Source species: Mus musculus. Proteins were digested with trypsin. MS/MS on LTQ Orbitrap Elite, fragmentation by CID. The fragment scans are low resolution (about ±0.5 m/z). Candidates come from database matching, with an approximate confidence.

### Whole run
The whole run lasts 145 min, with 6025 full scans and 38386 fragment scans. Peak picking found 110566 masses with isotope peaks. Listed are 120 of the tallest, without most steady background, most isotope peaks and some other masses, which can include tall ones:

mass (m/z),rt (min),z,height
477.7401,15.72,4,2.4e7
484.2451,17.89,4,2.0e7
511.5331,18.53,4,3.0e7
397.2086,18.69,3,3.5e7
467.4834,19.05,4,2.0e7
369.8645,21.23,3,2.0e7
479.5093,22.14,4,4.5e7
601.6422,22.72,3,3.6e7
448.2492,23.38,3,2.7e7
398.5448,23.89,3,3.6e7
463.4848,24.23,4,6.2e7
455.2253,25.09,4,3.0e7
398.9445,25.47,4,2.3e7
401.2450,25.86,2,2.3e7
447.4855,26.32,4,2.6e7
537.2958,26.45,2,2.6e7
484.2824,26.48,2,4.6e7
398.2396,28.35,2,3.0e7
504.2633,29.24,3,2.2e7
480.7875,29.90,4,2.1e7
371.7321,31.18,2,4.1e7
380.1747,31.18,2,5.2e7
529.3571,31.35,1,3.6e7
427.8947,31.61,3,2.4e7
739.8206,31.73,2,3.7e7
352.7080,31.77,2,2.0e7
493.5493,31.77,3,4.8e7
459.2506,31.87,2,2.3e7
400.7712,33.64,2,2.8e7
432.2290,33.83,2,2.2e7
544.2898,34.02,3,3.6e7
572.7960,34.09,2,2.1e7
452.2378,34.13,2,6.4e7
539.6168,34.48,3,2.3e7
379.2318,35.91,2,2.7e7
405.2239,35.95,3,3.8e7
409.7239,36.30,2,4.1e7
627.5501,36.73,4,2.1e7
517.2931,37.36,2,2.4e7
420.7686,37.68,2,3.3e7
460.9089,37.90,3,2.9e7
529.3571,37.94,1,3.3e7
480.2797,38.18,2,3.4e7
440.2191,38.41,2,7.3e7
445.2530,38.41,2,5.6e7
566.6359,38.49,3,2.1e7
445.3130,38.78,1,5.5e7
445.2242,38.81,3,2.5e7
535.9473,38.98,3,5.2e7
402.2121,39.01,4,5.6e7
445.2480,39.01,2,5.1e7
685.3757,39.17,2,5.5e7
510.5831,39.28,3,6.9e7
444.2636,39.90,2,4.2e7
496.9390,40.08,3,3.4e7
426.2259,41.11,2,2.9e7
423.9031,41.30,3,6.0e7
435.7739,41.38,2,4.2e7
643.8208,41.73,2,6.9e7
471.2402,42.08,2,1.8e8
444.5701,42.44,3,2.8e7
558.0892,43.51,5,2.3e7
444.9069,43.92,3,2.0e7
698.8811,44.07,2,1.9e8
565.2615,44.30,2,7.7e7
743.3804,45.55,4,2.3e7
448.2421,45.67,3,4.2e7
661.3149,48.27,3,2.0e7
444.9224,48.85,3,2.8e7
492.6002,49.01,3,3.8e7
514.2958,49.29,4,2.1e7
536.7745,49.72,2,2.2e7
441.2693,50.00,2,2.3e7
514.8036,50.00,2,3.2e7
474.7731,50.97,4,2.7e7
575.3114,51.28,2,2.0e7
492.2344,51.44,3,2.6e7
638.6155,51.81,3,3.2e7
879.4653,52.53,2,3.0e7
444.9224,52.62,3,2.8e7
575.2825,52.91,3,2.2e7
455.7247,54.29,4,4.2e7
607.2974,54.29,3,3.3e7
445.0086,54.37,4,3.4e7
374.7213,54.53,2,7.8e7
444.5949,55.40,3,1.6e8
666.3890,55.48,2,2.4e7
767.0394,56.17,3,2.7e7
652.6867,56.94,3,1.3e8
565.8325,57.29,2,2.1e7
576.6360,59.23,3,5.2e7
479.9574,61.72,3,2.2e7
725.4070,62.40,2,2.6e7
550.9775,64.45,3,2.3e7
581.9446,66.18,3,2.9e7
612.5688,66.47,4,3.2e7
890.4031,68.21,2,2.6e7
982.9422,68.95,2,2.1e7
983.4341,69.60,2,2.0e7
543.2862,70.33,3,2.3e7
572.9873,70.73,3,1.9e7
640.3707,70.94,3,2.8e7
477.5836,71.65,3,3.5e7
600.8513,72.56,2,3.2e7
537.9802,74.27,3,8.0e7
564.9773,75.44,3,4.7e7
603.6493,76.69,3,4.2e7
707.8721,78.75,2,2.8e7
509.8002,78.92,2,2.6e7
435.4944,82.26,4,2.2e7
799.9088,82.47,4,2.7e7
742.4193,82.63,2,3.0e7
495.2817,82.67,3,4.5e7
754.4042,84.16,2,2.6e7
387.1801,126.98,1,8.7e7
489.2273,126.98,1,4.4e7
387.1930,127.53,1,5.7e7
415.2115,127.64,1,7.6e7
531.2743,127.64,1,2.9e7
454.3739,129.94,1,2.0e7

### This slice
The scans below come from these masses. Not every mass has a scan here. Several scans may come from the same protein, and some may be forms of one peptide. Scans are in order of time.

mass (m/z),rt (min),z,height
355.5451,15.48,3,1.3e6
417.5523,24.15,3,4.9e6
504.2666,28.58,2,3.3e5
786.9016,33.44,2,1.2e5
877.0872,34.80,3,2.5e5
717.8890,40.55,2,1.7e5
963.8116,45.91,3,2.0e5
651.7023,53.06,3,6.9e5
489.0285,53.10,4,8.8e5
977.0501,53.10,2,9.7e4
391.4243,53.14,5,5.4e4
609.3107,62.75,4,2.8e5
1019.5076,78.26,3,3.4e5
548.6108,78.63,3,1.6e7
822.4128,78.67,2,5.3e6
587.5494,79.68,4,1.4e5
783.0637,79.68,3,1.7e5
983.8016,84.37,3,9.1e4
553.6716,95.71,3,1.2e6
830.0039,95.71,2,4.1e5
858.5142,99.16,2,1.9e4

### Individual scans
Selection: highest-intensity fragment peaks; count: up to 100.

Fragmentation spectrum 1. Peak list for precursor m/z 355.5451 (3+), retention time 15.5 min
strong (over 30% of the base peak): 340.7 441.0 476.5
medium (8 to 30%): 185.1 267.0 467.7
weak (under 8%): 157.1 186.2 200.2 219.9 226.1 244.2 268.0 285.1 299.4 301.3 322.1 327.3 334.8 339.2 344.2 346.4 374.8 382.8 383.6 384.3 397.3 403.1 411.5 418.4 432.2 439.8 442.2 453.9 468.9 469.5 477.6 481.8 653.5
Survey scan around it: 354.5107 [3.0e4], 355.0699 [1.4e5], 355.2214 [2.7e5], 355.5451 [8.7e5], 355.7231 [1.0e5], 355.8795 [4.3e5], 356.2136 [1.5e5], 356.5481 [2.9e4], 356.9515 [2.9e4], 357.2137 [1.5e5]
Fragment ions:
- 244.2: y2 +PK
- 653.5: y5 +SKH[Carbamidomethyl]
- 327.3: y5++
- 383.6: y6++ +L
- 441.0: y7++ +N
- 476.5: y8++ +A
- 185.1: b2 +LA
- 411.5: b7++
- 157.1: a2
- 467.7: y8-H2O++ or y8-NH3++
Candidate: LANLSKH[Carbamidomethyl]PK (prob. 45%); else LANLSK[Carbamidomethyl]HPK (prob. 25%)
Same sequence; the site is what is uncertain.
From: Creatine kinase M-type (Ckm, P07310), if the peptide is right

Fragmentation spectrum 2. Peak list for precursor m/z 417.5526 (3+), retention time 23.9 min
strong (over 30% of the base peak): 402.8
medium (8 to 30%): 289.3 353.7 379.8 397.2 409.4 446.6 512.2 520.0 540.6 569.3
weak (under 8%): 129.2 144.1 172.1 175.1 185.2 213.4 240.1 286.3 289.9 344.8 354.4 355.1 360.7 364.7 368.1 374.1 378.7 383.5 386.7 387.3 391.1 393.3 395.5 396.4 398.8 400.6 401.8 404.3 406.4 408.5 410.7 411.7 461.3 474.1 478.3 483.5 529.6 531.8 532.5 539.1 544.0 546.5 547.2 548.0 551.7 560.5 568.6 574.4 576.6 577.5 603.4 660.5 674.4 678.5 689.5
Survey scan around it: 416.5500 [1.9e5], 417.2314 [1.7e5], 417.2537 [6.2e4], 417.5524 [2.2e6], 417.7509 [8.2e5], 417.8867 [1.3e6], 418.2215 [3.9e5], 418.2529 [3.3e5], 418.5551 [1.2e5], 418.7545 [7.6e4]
Fragment ions:
- 175.1: y1 +R
- 577.5: y4 +VFR
- 289.3: y4++
- 353.7: y5++ +E
- 483.5: y7++ +MK
- 540.6: y8++ +N
- 379.8: y9+++ +G
- 172.1: b2 +[Carbamidomethyl]-GG
- 674.4: b6
- 387.3: b7++ +V
Candidate: [Carbamidomethyl]-GGNMKEVFRR (prob. 80%)
From: Creatine kinase M-type (Ckm, P07310), if the peptide is right

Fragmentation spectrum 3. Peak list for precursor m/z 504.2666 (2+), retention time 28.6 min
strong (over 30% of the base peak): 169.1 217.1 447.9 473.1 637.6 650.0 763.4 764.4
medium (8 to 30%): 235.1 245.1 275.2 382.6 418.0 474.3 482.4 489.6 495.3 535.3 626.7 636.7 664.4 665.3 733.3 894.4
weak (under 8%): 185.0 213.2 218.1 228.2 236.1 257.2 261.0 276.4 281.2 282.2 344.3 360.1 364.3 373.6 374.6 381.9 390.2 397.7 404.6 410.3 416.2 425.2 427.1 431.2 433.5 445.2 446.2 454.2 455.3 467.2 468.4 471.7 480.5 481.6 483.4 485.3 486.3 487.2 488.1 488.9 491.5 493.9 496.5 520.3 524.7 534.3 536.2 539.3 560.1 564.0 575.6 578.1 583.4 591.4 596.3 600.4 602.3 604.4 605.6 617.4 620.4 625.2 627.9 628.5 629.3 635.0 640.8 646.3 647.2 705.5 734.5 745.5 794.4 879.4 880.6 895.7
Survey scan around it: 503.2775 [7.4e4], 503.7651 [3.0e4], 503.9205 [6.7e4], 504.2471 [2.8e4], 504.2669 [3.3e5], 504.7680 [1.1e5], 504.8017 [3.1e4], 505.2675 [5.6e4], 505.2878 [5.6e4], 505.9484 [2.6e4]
Fragment ions:
- 275.2: y2 +KK
- 535.3: y4 +ME
- 664.4: y5 +E
- 763.4: y6 +V
- 894.4: y7 +M
- 447.9: y7++
- 245.1: b2 +LM
- 344.3: b3 +V
- 733.3: b6 +EME
- 257.2: y2-H2O
- 646.3: y5-H2O
- 455.3: b4-H2O
- 217.1: a2
- 495.3: precursor-H2O++
- 536.2: y4 13C
- 665.3: y5 13C
- 734.5: b6 13C
- 764.4: y6 13C
Candidate: LMVEMEKK (prob. 99%)
From: Creatine kinase M-type (Ckm, P07310)

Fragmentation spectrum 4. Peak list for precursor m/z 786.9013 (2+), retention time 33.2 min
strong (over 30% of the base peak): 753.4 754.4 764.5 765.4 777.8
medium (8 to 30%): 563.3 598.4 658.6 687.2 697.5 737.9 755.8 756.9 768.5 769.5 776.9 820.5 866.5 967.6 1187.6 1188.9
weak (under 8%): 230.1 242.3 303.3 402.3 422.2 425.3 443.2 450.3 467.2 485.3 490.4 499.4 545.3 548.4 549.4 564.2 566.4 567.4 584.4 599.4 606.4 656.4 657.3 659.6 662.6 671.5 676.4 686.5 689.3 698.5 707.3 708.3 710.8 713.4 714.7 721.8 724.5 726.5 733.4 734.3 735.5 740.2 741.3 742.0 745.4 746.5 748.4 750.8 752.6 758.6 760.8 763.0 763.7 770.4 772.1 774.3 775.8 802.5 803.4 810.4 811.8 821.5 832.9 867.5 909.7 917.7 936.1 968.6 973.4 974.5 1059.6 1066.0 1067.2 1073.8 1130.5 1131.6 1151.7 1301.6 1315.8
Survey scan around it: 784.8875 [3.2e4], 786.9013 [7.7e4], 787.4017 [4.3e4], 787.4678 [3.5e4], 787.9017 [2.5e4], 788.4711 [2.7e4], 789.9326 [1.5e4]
Fragment ions:
- 422.2: y3 +C[Carbamidomethyl]SR
- 656.4: y5 +PH
- 753.4: y6 +P
- 866.5: y7 +L
- 967.6: y8 +T
- 1130.5: y9 +Y
- 1187.6: y10 +G
- 1315.8: y11 +K
- 658.6: y11++
- 443.2: b4
- 606.4: b5 +Y
- 820.5: b7 +TL
- 917.7: b8 +P
- 1151.7: b10 +PH
- 735.5: y6-H2O
- 425.3: b4-H2O
- 802.5: b7-H2O
- 777.8: precursor-H2O++
- 657.3: y5 13C
- 754.4: y6 13C
- 821.5: b7 13C
- 867.5: y7 13C
- 968.6: y8 13C
- 1131.6: y9 13C
Candidate: [Carbamidomethyl]-SIKGYTLPPHC[Carbamidomethyl]SR (prob. 80%)
From: Creatine kinase M-type (Ckm, P07310), if the peptide is right

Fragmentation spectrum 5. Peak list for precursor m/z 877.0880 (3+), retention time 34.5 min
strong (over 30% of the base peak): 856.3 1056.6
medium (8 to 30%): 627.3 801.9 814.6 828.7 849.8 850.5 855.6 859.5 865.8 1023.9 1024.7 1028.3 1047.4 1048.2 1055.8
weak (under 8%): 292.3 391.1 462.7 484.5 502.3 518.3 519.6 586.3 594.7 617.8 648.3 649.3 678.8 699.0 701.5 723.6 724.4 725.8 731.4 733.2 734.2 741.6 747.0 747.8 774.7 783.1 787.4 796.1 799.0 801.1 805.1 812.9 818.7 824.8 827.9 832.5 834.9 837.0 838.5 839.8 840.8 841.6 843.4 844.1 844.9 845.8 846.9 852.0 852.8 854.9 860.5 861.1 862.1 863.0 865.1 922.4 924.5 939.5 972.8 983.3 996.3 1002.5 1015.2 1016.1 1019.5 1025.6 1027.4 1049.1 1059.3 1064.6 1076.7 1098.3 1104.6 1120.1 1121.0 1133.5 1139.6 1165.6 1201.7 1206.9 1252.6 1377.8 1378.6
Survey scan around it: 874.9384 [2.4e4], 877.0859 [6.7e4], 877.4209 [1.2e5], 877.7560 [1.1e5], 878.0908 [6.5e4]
Fragment ions:
- 787.4: y6
- 924.5: y7 +H
- 1252.6: y10 +LSK
- 627.3: y10++
- 814.6: y13++ +YPD
- 1055.8: y17++
- 1120.1: y18++ +K
- 1201.7: y19++ +Y
- 391.1: b3 +LNY
- 1002.5: b8
- 1165.6: b9 +Y
- 1377.8: b11 +PD
- 828.7: b20+++
- 855.6: b7-H2O
- 856.3: b7-NH3
- 1047.4: y17-H2O++ or y17-NH3++
- 1378.6: b11 13C
Candidate: LNYKPQEEYPDLSKHNNH[Carbamidomethyl]M[Oxidation]AK (prob. 35%); else LNYKPQEEYPDLSKH[Carbamidomethyl]NNHM[Oxidation]AK (prob. 25%); else LNYKPQEEYPDLSKHNNHM[Oxidation]AK[Carbamidomethyl] (prob. 5%)
Same sequence; the site is what is uncertain.
From: Creatine kinase M-type (Ckm, P07310), if the peptide is right

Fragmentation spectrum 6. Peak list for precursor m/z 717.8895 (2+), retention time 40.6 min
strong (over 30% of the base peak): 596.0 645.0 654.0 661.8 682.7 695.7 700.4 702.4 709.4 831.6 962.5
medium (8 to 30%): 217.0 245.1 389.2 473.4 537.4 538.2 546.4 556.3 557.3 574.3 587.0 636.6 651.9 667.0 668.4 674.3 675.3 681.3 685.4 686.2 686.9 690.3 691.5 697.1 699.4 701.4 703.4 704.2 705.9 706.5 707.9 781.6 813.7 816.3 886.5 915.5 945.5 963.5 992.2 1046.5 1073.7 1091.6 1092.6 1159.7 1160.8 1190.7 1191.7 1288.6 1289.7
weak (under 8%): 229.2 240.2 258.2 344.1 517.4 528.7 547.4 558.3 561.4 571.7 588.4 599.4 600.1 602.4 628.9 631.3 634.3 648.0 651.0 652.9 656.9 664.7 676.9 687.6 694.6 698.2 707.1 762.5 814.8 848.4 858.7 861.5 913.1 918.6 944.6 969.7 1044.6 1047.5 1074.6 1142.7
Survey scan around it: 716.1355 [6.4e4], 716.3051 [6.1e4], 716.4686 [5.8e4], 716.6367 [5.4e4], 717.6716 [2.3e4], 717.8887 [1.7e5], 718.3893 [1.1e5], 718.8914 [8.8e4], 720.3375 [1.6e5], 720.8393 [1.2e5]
Relative to scan 3, this peptide measures about 427.25 Da heavier. Shared peaks include that scan's b2 and b3. Moved by the same mass, divided by the ion's charge: that scan's y2 to 702.4 (y5 here), y4 to 962.5 (y7 here), y5 to 1091.6 (y8 here), y6 to 1190.7 (y9 here), y7++ to 661.8 (y10++ here).
Fragment ions:
- 389.2: y3 +LEK
- 574.3: y4 +K[Carbamidomethyl]
- 702.4: y5 +K
- 831.6: y6 +E
- 962.5: y7 +M
- 1091.6: y8 +E
- 546.4: y8++
- 1190.7: y9 +V
- 596.0: y9++
- 661.8: y10++ +M
- 245.1: b2 +LM
- 344.1: b3 +V
- 861.5: b7
- 1046.5: b8 +K[Carbamidomethyl]
- 1159.7: b9 +L
- 1288.6: b10 +E
- 645.0: b10++
- 258.2: y2-H2O
- 556.3: y4-H2O
- 557.3: y4-NH3
- 944.6: y7-H2O
- 945.5: y7-NH3
- 1142.7: b9-NH3
- 703.4: y5 13C
- 963.5: y7 13C
- 1047.5: b8 13C
- 1092.6: y8 13C
- 1160.8: b9 13C
- 1191.7: y9 13C
- 1289.7: b10 13C
Candidate: LMVEMEKK[Carbamidomethyl]LEK (prob. 70%)
From: Creatine kinase M-type (Ckm, P07310), if the peptide is right

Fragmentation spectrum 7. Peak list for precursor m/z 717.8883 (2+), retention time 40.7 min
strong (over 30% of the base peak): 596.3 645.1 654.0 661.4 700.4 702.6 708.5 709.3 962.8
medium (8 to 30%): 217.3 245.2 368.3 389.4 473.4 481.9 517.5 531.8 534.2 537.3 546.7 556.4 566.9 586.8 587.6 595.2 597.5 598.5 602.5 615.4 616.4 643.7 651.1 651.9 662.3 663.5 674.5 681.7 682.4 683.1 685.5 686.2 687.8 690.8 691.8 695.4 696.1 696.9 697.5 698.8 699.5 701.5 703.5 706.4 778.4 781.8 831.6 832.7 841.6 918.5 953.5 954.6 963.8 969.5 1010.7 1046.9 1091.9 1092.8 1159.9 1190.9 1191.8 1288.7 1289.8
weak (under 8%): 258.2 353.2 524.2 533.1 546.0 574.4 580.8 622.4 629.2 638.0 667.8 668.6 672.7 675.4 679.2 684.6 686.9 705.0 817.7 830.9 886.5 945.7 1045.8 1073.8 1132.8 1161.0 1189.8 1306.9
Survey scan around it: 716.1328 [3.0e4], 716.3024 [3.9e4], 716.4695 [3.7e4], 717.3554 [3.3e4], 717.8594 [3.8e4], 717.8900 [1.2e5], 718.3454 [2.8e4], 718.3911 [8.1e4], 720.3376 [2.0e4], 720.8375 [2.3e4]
Fragment ions: no ion series assigned
Candidate: none found

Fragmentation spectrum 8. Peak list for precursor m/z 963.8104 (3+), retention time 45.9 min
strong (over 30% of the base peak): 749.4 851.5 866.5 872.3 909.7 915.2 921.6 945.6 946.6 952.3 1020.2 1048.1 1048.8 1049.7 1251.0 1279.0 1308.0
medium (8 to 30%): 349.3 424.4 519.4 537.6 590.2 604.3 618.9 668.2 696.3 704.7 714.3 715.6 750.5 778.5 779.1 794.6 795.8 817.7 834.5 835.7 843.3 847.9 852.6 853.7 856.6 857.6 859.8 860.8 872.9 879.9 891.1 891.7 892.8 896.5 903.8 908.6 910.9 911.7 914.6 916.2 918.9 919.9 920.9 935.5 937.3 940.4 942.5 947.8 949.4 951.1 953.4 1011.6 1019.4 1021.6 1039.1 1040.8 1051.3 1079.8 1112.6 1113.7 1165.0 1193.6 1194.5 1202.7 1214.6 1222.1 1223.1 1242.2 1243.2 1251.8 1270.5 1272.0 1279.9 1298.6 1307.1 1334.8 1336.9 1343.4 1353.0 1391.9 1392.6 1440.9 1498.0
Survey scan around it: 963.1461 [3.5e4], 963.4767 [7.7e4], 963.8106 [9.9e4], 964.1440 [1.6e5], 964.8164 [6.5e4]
Fragment ions: no ion series assigned
Candidate: no confident match

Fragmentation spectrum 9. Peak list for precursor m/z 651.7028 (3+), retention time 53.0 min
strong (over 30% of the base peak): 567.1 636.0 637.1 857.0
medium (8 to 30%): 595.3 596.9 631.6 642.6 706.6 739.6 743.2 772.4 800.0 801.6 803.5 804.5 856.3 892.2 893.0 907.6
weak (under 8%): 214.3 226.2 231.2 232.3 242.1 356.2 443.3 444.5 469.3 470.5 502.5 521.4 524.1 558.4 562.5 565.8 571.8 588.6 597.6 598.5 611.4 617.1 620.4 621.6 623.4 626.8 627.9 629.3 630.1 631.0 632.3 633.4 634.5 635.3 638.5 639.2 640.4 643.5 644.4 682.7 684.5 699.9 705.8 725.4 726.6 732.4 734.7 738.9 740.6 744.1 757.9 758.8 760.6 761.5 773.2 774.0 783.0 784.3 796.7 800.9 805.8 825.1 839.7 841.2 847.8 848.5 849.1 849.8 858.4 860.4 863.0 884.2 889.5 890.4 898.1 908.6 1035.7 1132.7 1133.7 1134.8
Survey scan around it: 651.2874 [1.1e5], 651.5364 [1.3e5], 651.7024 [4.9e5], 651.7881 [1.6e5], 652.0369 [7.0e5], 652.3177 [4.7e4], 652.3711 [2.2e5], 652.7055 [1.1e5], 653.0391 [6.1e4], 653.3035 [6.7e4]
Fragment ions:
- 502.5: y4
- 631.6: y5 +E
- 760.6: y6 +E
- 907.6: y7 +F
- 1035.7: y8 +K
- 1132.7: y9 +P
- 567.1: y9++
- 743.2: y12++ +SKH
- 856.3: y14++ +NL
- 892.2: y15++ +A
- 595.3: y15+++
- 242.1: b2 +[Carbamidomethyl]-LA
- 356.2: b3 +N
- 469.3: b4 +L
- 684.5: b6 +SK
- 524.1: b9++ +HPK
- 597.6: b10++ +F
- 783.0: b13++ +EEI
- 839.7: b14++ +L
- 889.5: y7-H2O
- 803.5: b7-H2O
- 214.3: a2
- 804.5: b7-H2O 13C
- 908.6: y7 13C
- 1133.7: y9 13C
Candidate: [Carbamidomethyl]-LANLSKHPKFEEILTR (prob. 85%)
From: Creatine kinase M-type (Ckm, P07310)

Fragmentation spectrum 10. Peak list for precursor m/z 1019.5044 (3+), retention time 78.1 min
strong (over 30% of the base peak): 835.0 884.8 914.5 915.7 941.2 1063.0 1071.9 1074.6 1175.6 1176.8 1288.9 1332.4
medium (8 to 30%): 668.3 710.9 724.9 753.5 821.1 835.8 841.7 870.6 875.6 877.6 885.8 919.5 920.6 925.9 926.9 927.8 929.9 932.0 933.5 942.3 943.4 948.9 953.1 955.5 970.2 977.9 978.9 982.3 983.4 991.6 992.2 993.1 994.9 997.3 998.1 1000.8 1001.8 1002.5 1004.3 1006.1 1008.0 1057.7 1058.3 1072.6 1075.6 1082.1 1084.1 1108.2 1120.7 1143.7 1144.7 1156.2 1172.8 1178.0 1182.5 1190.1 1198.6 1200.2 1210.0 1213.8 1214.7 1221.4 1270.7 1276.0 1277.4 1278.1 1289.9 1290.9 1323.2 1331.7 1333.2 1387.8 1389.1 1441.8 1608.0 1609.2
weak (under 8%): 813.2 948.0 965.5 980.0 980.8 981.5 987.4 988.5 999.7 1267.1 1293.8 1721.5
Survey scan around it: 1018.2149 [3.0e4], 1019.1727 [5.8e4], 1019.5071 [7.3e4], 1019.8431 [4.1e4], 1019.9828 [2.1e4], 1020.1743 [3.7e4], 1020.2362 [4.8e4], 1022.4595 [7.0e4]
Fragment ions:
- 914.5: y9
- 1074.6: y10 +C[Carbamidomethyl]
- 1175.6: y11 +T
- 1288.9: y12 +L
- 1387.8: y13 +V
- 1331.7: y23++
- 955.5: b8
- 1198.6: b10 +NE
- 668.3: b11++ +H
- 724.9: b12++ +L
- 753.5: b13++ +G
- 835.0: b14++ +Y
- 884.8: b15++ +V
- 941.2: b16++ +L
- 991.6: b17++ +T
- 1071.9: b18++ +C[Carbamidomethyl]
- 1277.4: b22++
- 1270.7: y12-H2O
- 875.6: b15-H2O++
- 915.7: y9 13C
- 1075.6: y10 13C
- 1176.8: y11 13C
- 1289.9: y12 13C
Candidate: KAGHPFMWNEHLGYVLTC[Carbamidomethyl]PSNLGTGLR with an M+1 precursor (prob. 20%); else KAGHPFMWN[Deamidated]EHLGYVLTC[Carbamidomethyl]PSNLGTGLR (prob. 10%)
From: Creatine kinase M-type (Ckm, P07310), if the peptide is right

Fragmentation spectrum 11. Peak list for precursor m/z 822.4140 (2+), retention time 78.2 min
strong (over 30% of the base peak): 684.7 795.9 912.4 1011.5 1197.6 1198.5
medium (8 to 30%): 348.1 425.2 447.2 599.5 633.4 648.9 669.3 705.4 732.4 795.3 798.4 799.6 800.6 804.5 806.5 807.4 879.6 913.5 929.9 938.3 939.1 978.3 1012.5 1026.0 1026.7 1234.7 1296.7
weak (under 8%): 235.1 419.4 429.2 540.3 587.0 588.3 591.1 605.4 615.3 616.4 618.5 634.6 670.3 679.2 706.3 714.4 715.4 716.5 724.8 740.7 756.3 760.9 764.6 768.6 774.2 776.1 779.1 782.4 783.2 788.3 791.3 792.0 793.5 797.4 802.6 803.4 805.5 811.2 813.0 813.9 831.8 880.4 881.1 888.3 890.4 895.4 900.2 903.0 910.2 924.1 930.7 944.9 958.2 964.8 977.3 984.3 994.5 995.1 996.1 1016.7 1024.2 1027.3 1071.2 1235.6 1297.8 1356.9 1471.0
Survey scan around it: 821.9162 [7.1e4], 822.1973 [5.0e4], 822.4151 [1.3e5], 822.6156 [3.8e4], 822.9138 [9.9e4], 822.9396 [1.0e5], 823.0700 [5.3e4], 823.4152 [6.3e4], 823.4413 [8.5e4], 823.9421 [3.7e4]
Fragment ions:
- 425.2: y3 +HLR
- 540.3: y4 +D
- 669.3: y5 +E
- 798.4: y6 +E
- 912.4: y7 +N
- 1011.5: y8 +V
- 1197.6: y9 +W
- 599.5: y9++
- 1296.7: y10 +V
- 648.9: y10++
- 705.4: y11++ +L
- 235.1: b2 +SF
- 348.1: b3 +L
- 447.2: b4 +V
- 633.4: b5 +W
- 732.4: b6 +V
- 895.4: y7-NH3
- 994.5: y8-NH3
- 429.2: b4-H2O
- 615.3: b5-H2O
- 714.4: b6-H2O
- 605.4: a5
- 616.4: b5-H2O 13C
- 670.3: y5 13C
- 913.5: y7 13C
- 1012.5: y8 13C
- 1198.5: y9 13C
- 1297.8: y10 13C
Candidate: SFLVWVNEEDHLR (prob. 99%)
From: Creatine kinase M-type (Ckm, P07310)

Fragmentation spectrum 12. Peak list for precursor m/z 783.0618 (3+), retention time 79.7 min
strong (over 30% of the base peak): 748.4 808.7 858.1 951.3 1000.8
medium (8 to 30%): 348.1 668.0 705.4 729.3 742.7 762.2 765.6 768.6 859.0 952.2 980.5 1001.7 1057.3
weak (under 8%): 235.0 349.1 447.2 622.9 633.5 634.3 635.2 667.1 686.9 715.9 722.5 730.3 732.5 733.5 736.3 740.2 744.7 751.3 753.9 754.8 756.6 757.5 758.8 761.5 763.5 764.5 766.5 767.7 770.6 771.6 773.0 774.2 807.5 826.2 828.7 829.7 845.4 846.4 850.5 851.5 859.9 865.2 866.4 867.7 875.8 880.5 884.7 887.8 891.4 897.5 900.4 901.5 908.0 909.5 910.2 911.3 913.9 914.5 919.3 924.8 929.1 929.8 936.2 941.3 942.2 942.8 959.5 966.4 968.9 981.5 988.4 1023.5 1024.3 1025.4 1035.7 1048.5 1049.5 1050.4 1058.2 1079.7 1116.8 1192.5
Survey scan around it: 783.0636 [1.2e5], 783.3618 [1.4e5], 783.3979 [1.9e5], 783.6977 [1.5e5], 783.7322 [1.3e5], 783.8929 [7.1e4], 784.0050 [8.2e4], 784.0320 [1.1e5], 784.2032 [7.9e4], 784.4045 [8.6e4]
Relative to scan 11, this peptide measures about 703.35 Da heavier. The peaks in common include that scan's b2, b3, b4 and b6. Shifted by that mass, divided by the ion's charge: scan 11's y9++ to 951.3 (y15++ here), y10++ to 1000.8 (y16++ here), y11++ to 1057.3 (y17++ here).
Fragment ions:
- 722.5: y6
- 808.7: y13++
- 858.1: y14++ +V
- 951.3: y15++ +W
- 1000.8: y16++ +V
- 1057.3: y17++ +L
- 235.0: b2 +SF
- 348.1: b3 +L
- 447.2: b4 +V
- 732.5: b6 +WV
- 705.4: y6-NH3 or y17+++
- 742.7: y12-H2O++ or y12-NH3++
Candidate: SFLVWVNEEDHLRVISM[Oxidation]EK (prob. 99%)
From: Creatine kinase M-type (Ckm, P07310)

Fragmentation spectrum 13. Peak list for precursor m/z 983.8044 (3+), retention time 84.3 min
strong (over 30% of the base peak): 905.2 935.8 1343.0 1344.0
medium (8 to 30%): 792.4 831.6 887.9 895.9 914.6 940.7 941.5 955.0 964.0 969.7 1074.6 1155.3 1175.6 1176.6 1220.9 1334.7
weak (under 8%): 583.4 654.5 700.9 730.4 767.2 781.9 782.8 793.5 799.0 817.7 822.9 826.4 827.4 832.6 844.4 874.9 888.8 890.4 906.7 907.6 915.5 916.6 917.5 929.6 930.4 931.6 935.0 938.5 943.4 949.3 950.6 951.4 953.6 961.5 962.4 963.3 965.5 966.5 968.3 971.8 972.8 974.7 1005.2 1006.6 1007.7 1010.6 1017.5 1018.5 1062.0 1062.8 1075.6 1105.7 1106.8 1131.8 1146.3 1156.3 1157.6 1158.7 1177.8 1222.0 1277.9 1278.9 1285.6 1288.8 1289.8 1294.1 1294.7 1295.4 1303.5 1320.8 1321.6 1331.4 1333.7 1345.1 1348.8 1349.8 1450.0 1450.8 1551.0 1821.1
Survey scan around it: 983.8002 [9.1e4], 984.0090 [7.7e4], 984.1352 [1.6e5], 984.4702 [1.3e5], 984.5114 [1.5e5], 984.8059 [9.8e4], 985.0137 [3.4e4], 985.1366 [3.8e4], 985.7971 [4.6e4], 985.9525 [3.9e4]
Fragment ions: no ion series assigned
Candidate: unknown

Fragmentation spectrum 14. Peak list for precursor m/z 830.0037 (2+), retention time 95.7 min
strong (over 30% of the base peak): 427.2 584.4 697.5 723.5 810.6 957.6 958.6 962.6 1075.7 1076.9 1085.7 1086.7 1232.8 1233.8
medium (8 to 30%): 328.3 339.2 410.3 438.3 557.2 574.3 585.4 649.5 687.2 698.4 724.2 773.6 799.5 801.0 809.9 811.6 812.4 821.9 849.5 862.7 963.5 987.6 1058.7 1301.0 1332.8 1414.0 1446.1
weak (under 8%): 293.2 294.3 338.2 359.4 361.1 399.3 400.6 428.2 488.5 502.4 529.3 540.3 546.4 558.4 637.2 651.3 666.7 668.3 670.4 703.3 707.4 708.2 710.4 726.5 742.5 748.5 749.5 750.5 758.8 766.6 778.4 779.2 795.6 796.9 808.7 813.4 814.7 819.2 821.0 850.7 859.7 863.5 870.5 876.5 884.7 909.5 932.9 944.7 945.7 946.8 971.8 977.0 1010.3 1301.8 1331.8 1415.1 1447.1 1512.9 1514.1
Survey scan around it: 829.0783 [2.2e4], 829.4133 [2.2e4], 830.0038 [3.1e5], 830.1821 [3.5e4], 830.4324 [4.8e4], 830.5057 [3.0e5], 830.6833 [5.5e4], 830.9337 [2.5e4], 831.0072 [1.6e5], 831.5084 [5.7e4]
Fragment ions:
- 359.4: y3 +IVK
- 584.4: y5 +PQ
- 697.5: y6 +I
- 810.6: y7 +I
- 957.6: y8 +F
- 1085.7: y9 +K
- 1232.8: y10 +F
- 1331.8: y11 +V
- 1446.1: y12 +N
- 723.5: y12++
- 328.3: b3 +NVN
- 427.2: b4 +V
- 574.3: b5 +F
- 849.5: b7 +KF
- 962.6: b8 +I
- 1075.7: b9 +I
- 1512.9: b13
- 410.3: b4-NH3
- 557.2: b5-NH3
- 1058.7: b9-NH3
- 399.3: a4
- 821.0: precursor-H2O++
- 428.2: b4 13C
- 558.4: b5-NH3 13C
- 585.4: y5 13C
- 811.6: y7 13C
- 958.6: y8 13C
- 963.5: b8 13C
- 1086.7: y9 13C
- 1233.8: y10 13C
- 1447.1: y12 13C
- 1514.1: b13 13C
Candidate: NVNVFKFIIPQIVK (prob. 99%)
From: L-lactate dehydrogenase B chain (Ldhb, P16125)

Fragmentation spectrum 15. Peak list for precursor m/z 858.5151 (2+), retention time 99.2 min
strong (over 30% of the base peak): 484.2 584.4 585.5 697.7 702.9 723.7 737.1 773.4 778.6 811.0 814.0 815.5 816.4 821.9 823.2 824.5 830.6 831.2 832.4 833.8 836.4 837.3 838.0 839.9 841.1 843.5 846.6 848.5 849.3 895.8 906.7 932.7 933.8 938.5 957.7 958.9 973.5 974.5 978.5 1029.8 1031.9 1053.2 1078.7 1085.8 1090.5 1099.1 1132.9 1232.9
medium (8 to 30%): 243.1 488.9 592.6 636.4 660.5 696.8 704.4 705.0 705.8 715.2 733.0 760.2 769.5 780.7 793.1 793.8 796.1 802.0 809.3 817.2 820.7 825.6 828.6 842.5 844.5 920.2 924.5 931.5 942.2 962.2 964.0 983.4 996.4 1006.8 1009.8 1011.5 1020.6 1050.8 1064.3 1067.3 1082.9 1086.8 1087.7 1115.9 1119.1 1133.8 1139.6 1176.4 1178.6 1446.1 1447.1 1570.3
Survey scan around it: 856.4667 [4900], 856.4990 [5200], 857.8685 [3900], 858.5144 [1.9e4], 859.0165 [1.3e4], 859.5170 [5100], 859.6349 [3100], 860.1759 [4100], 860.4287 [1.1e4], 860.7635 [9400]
Against scan 14, the neutral mass is about 57.02 Da heavier. Shared peaks include that scan's y5, y6, y8, y9, y10, y12 and y12++. Moved by the same mass: scan 14's b4 to 484.2, b7 to 906.7, b9 to 1132.9.
Fragment ions:
- 584.4: y5
- 697.7: y6 +I
- 957.7: y8 +FI
- 1085.8: y9 +K
- 1232.9: y10 +F
- 1446.1: y12 +NV
- 723.7: y12++
- 773.4: y13++ +V
- 484.2: b4
- 906.7: b7 +FKF
- 1132.9: b9 +II
- 243.1: a2
- 1086.8: y9 13C
- 1133.8: b9 13C
Candidate: [Carbamidomethyl]-NVNVFKFIIPQIVK (prob. 85%)
From: L-lactate dehydrogenase B chain (Ldhb, P16125)

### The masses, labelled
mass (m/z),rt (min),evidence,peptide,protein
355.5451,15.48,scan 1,LANLSKH[Carbamidomethyl]PK (only a guess),"Ckm, if the peptide is right"
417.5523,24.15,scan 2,[Carbamidomethyl]-GGNMKEVFRR (uncertain),"Ckm, if the peptide is right"
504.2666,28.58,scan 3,LMVEMEKK,Ckm
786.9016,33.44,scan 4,[Carbamidomethyl]-SIKGYTLPPHC[Carbamidomethyl]SR (uncertain),"Ckm, if the peptide is right"
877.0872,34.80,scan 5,LNYKPQEEYPDLSKHNNH[Carbamidomethyl]M[Oxidation]AK (only a guess),"Ckm, if the peptide is right"
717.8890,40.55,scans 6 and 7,LMVEMEKK[Carbamidomethyl]LEK (uncertain),"Ckm, if the peptide is right"
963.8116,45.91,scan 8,no label,-
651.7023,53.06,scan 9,[Carbamidomethyl]-LANLSKHPKFEEILTR,Ckm
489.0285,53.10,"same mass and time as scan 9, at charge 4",[Carbamidomethyl]-LANLSKHPKFEEILTR,Ckm
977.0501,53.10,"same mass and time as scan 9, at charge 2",[Carbamidomethyl]-LANLSKHPKFEEILTR,Ckm
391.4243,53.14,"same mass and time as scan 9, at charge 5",[Carbamidomethyl]-LANLSKHPKFEEILTR,Ckm
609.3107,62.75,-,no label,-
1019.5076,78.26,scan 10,KAGHPFMWNEHLGYVLTC[Carbamidomethyl]PSNLGTGLR with an M+1 precursor (only a guess),"Ckm, if the peptide is right"
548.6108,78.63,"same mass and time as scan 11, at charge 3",SFLVWVNEEDHLR,Ckm
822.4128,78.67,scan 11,SFLVWVNEEDHLR,Ckm
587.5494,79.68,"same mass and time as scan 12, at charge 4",SFLVWVNEEDHLRVISM[Oxidation]EK,Ckm
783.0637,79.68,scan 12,SFLVWVNEEDHLRVISM[Oxidation]EK,Ckm
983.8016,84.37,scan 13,no label,-
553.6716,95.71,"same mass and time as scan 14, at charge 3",NVNVFKFIIPQIVK,Ldhb
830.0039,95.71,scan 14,NVNVFKFIIPQIVK,Ldhb
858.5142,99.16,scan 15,[Carbamidomethyl]-NVNVFKFIIPQIVK,Ldhb

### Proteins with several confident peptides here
- Scans 3, 9, 11 and 12: 4 peptides of Creatine kinase M-type (Ckm, P07310). These scans cover residues 224-242, 299-314 and 359-366 of its 381 residues. Scans 1, 2, 4, 5, 6 and 10 may belong here too.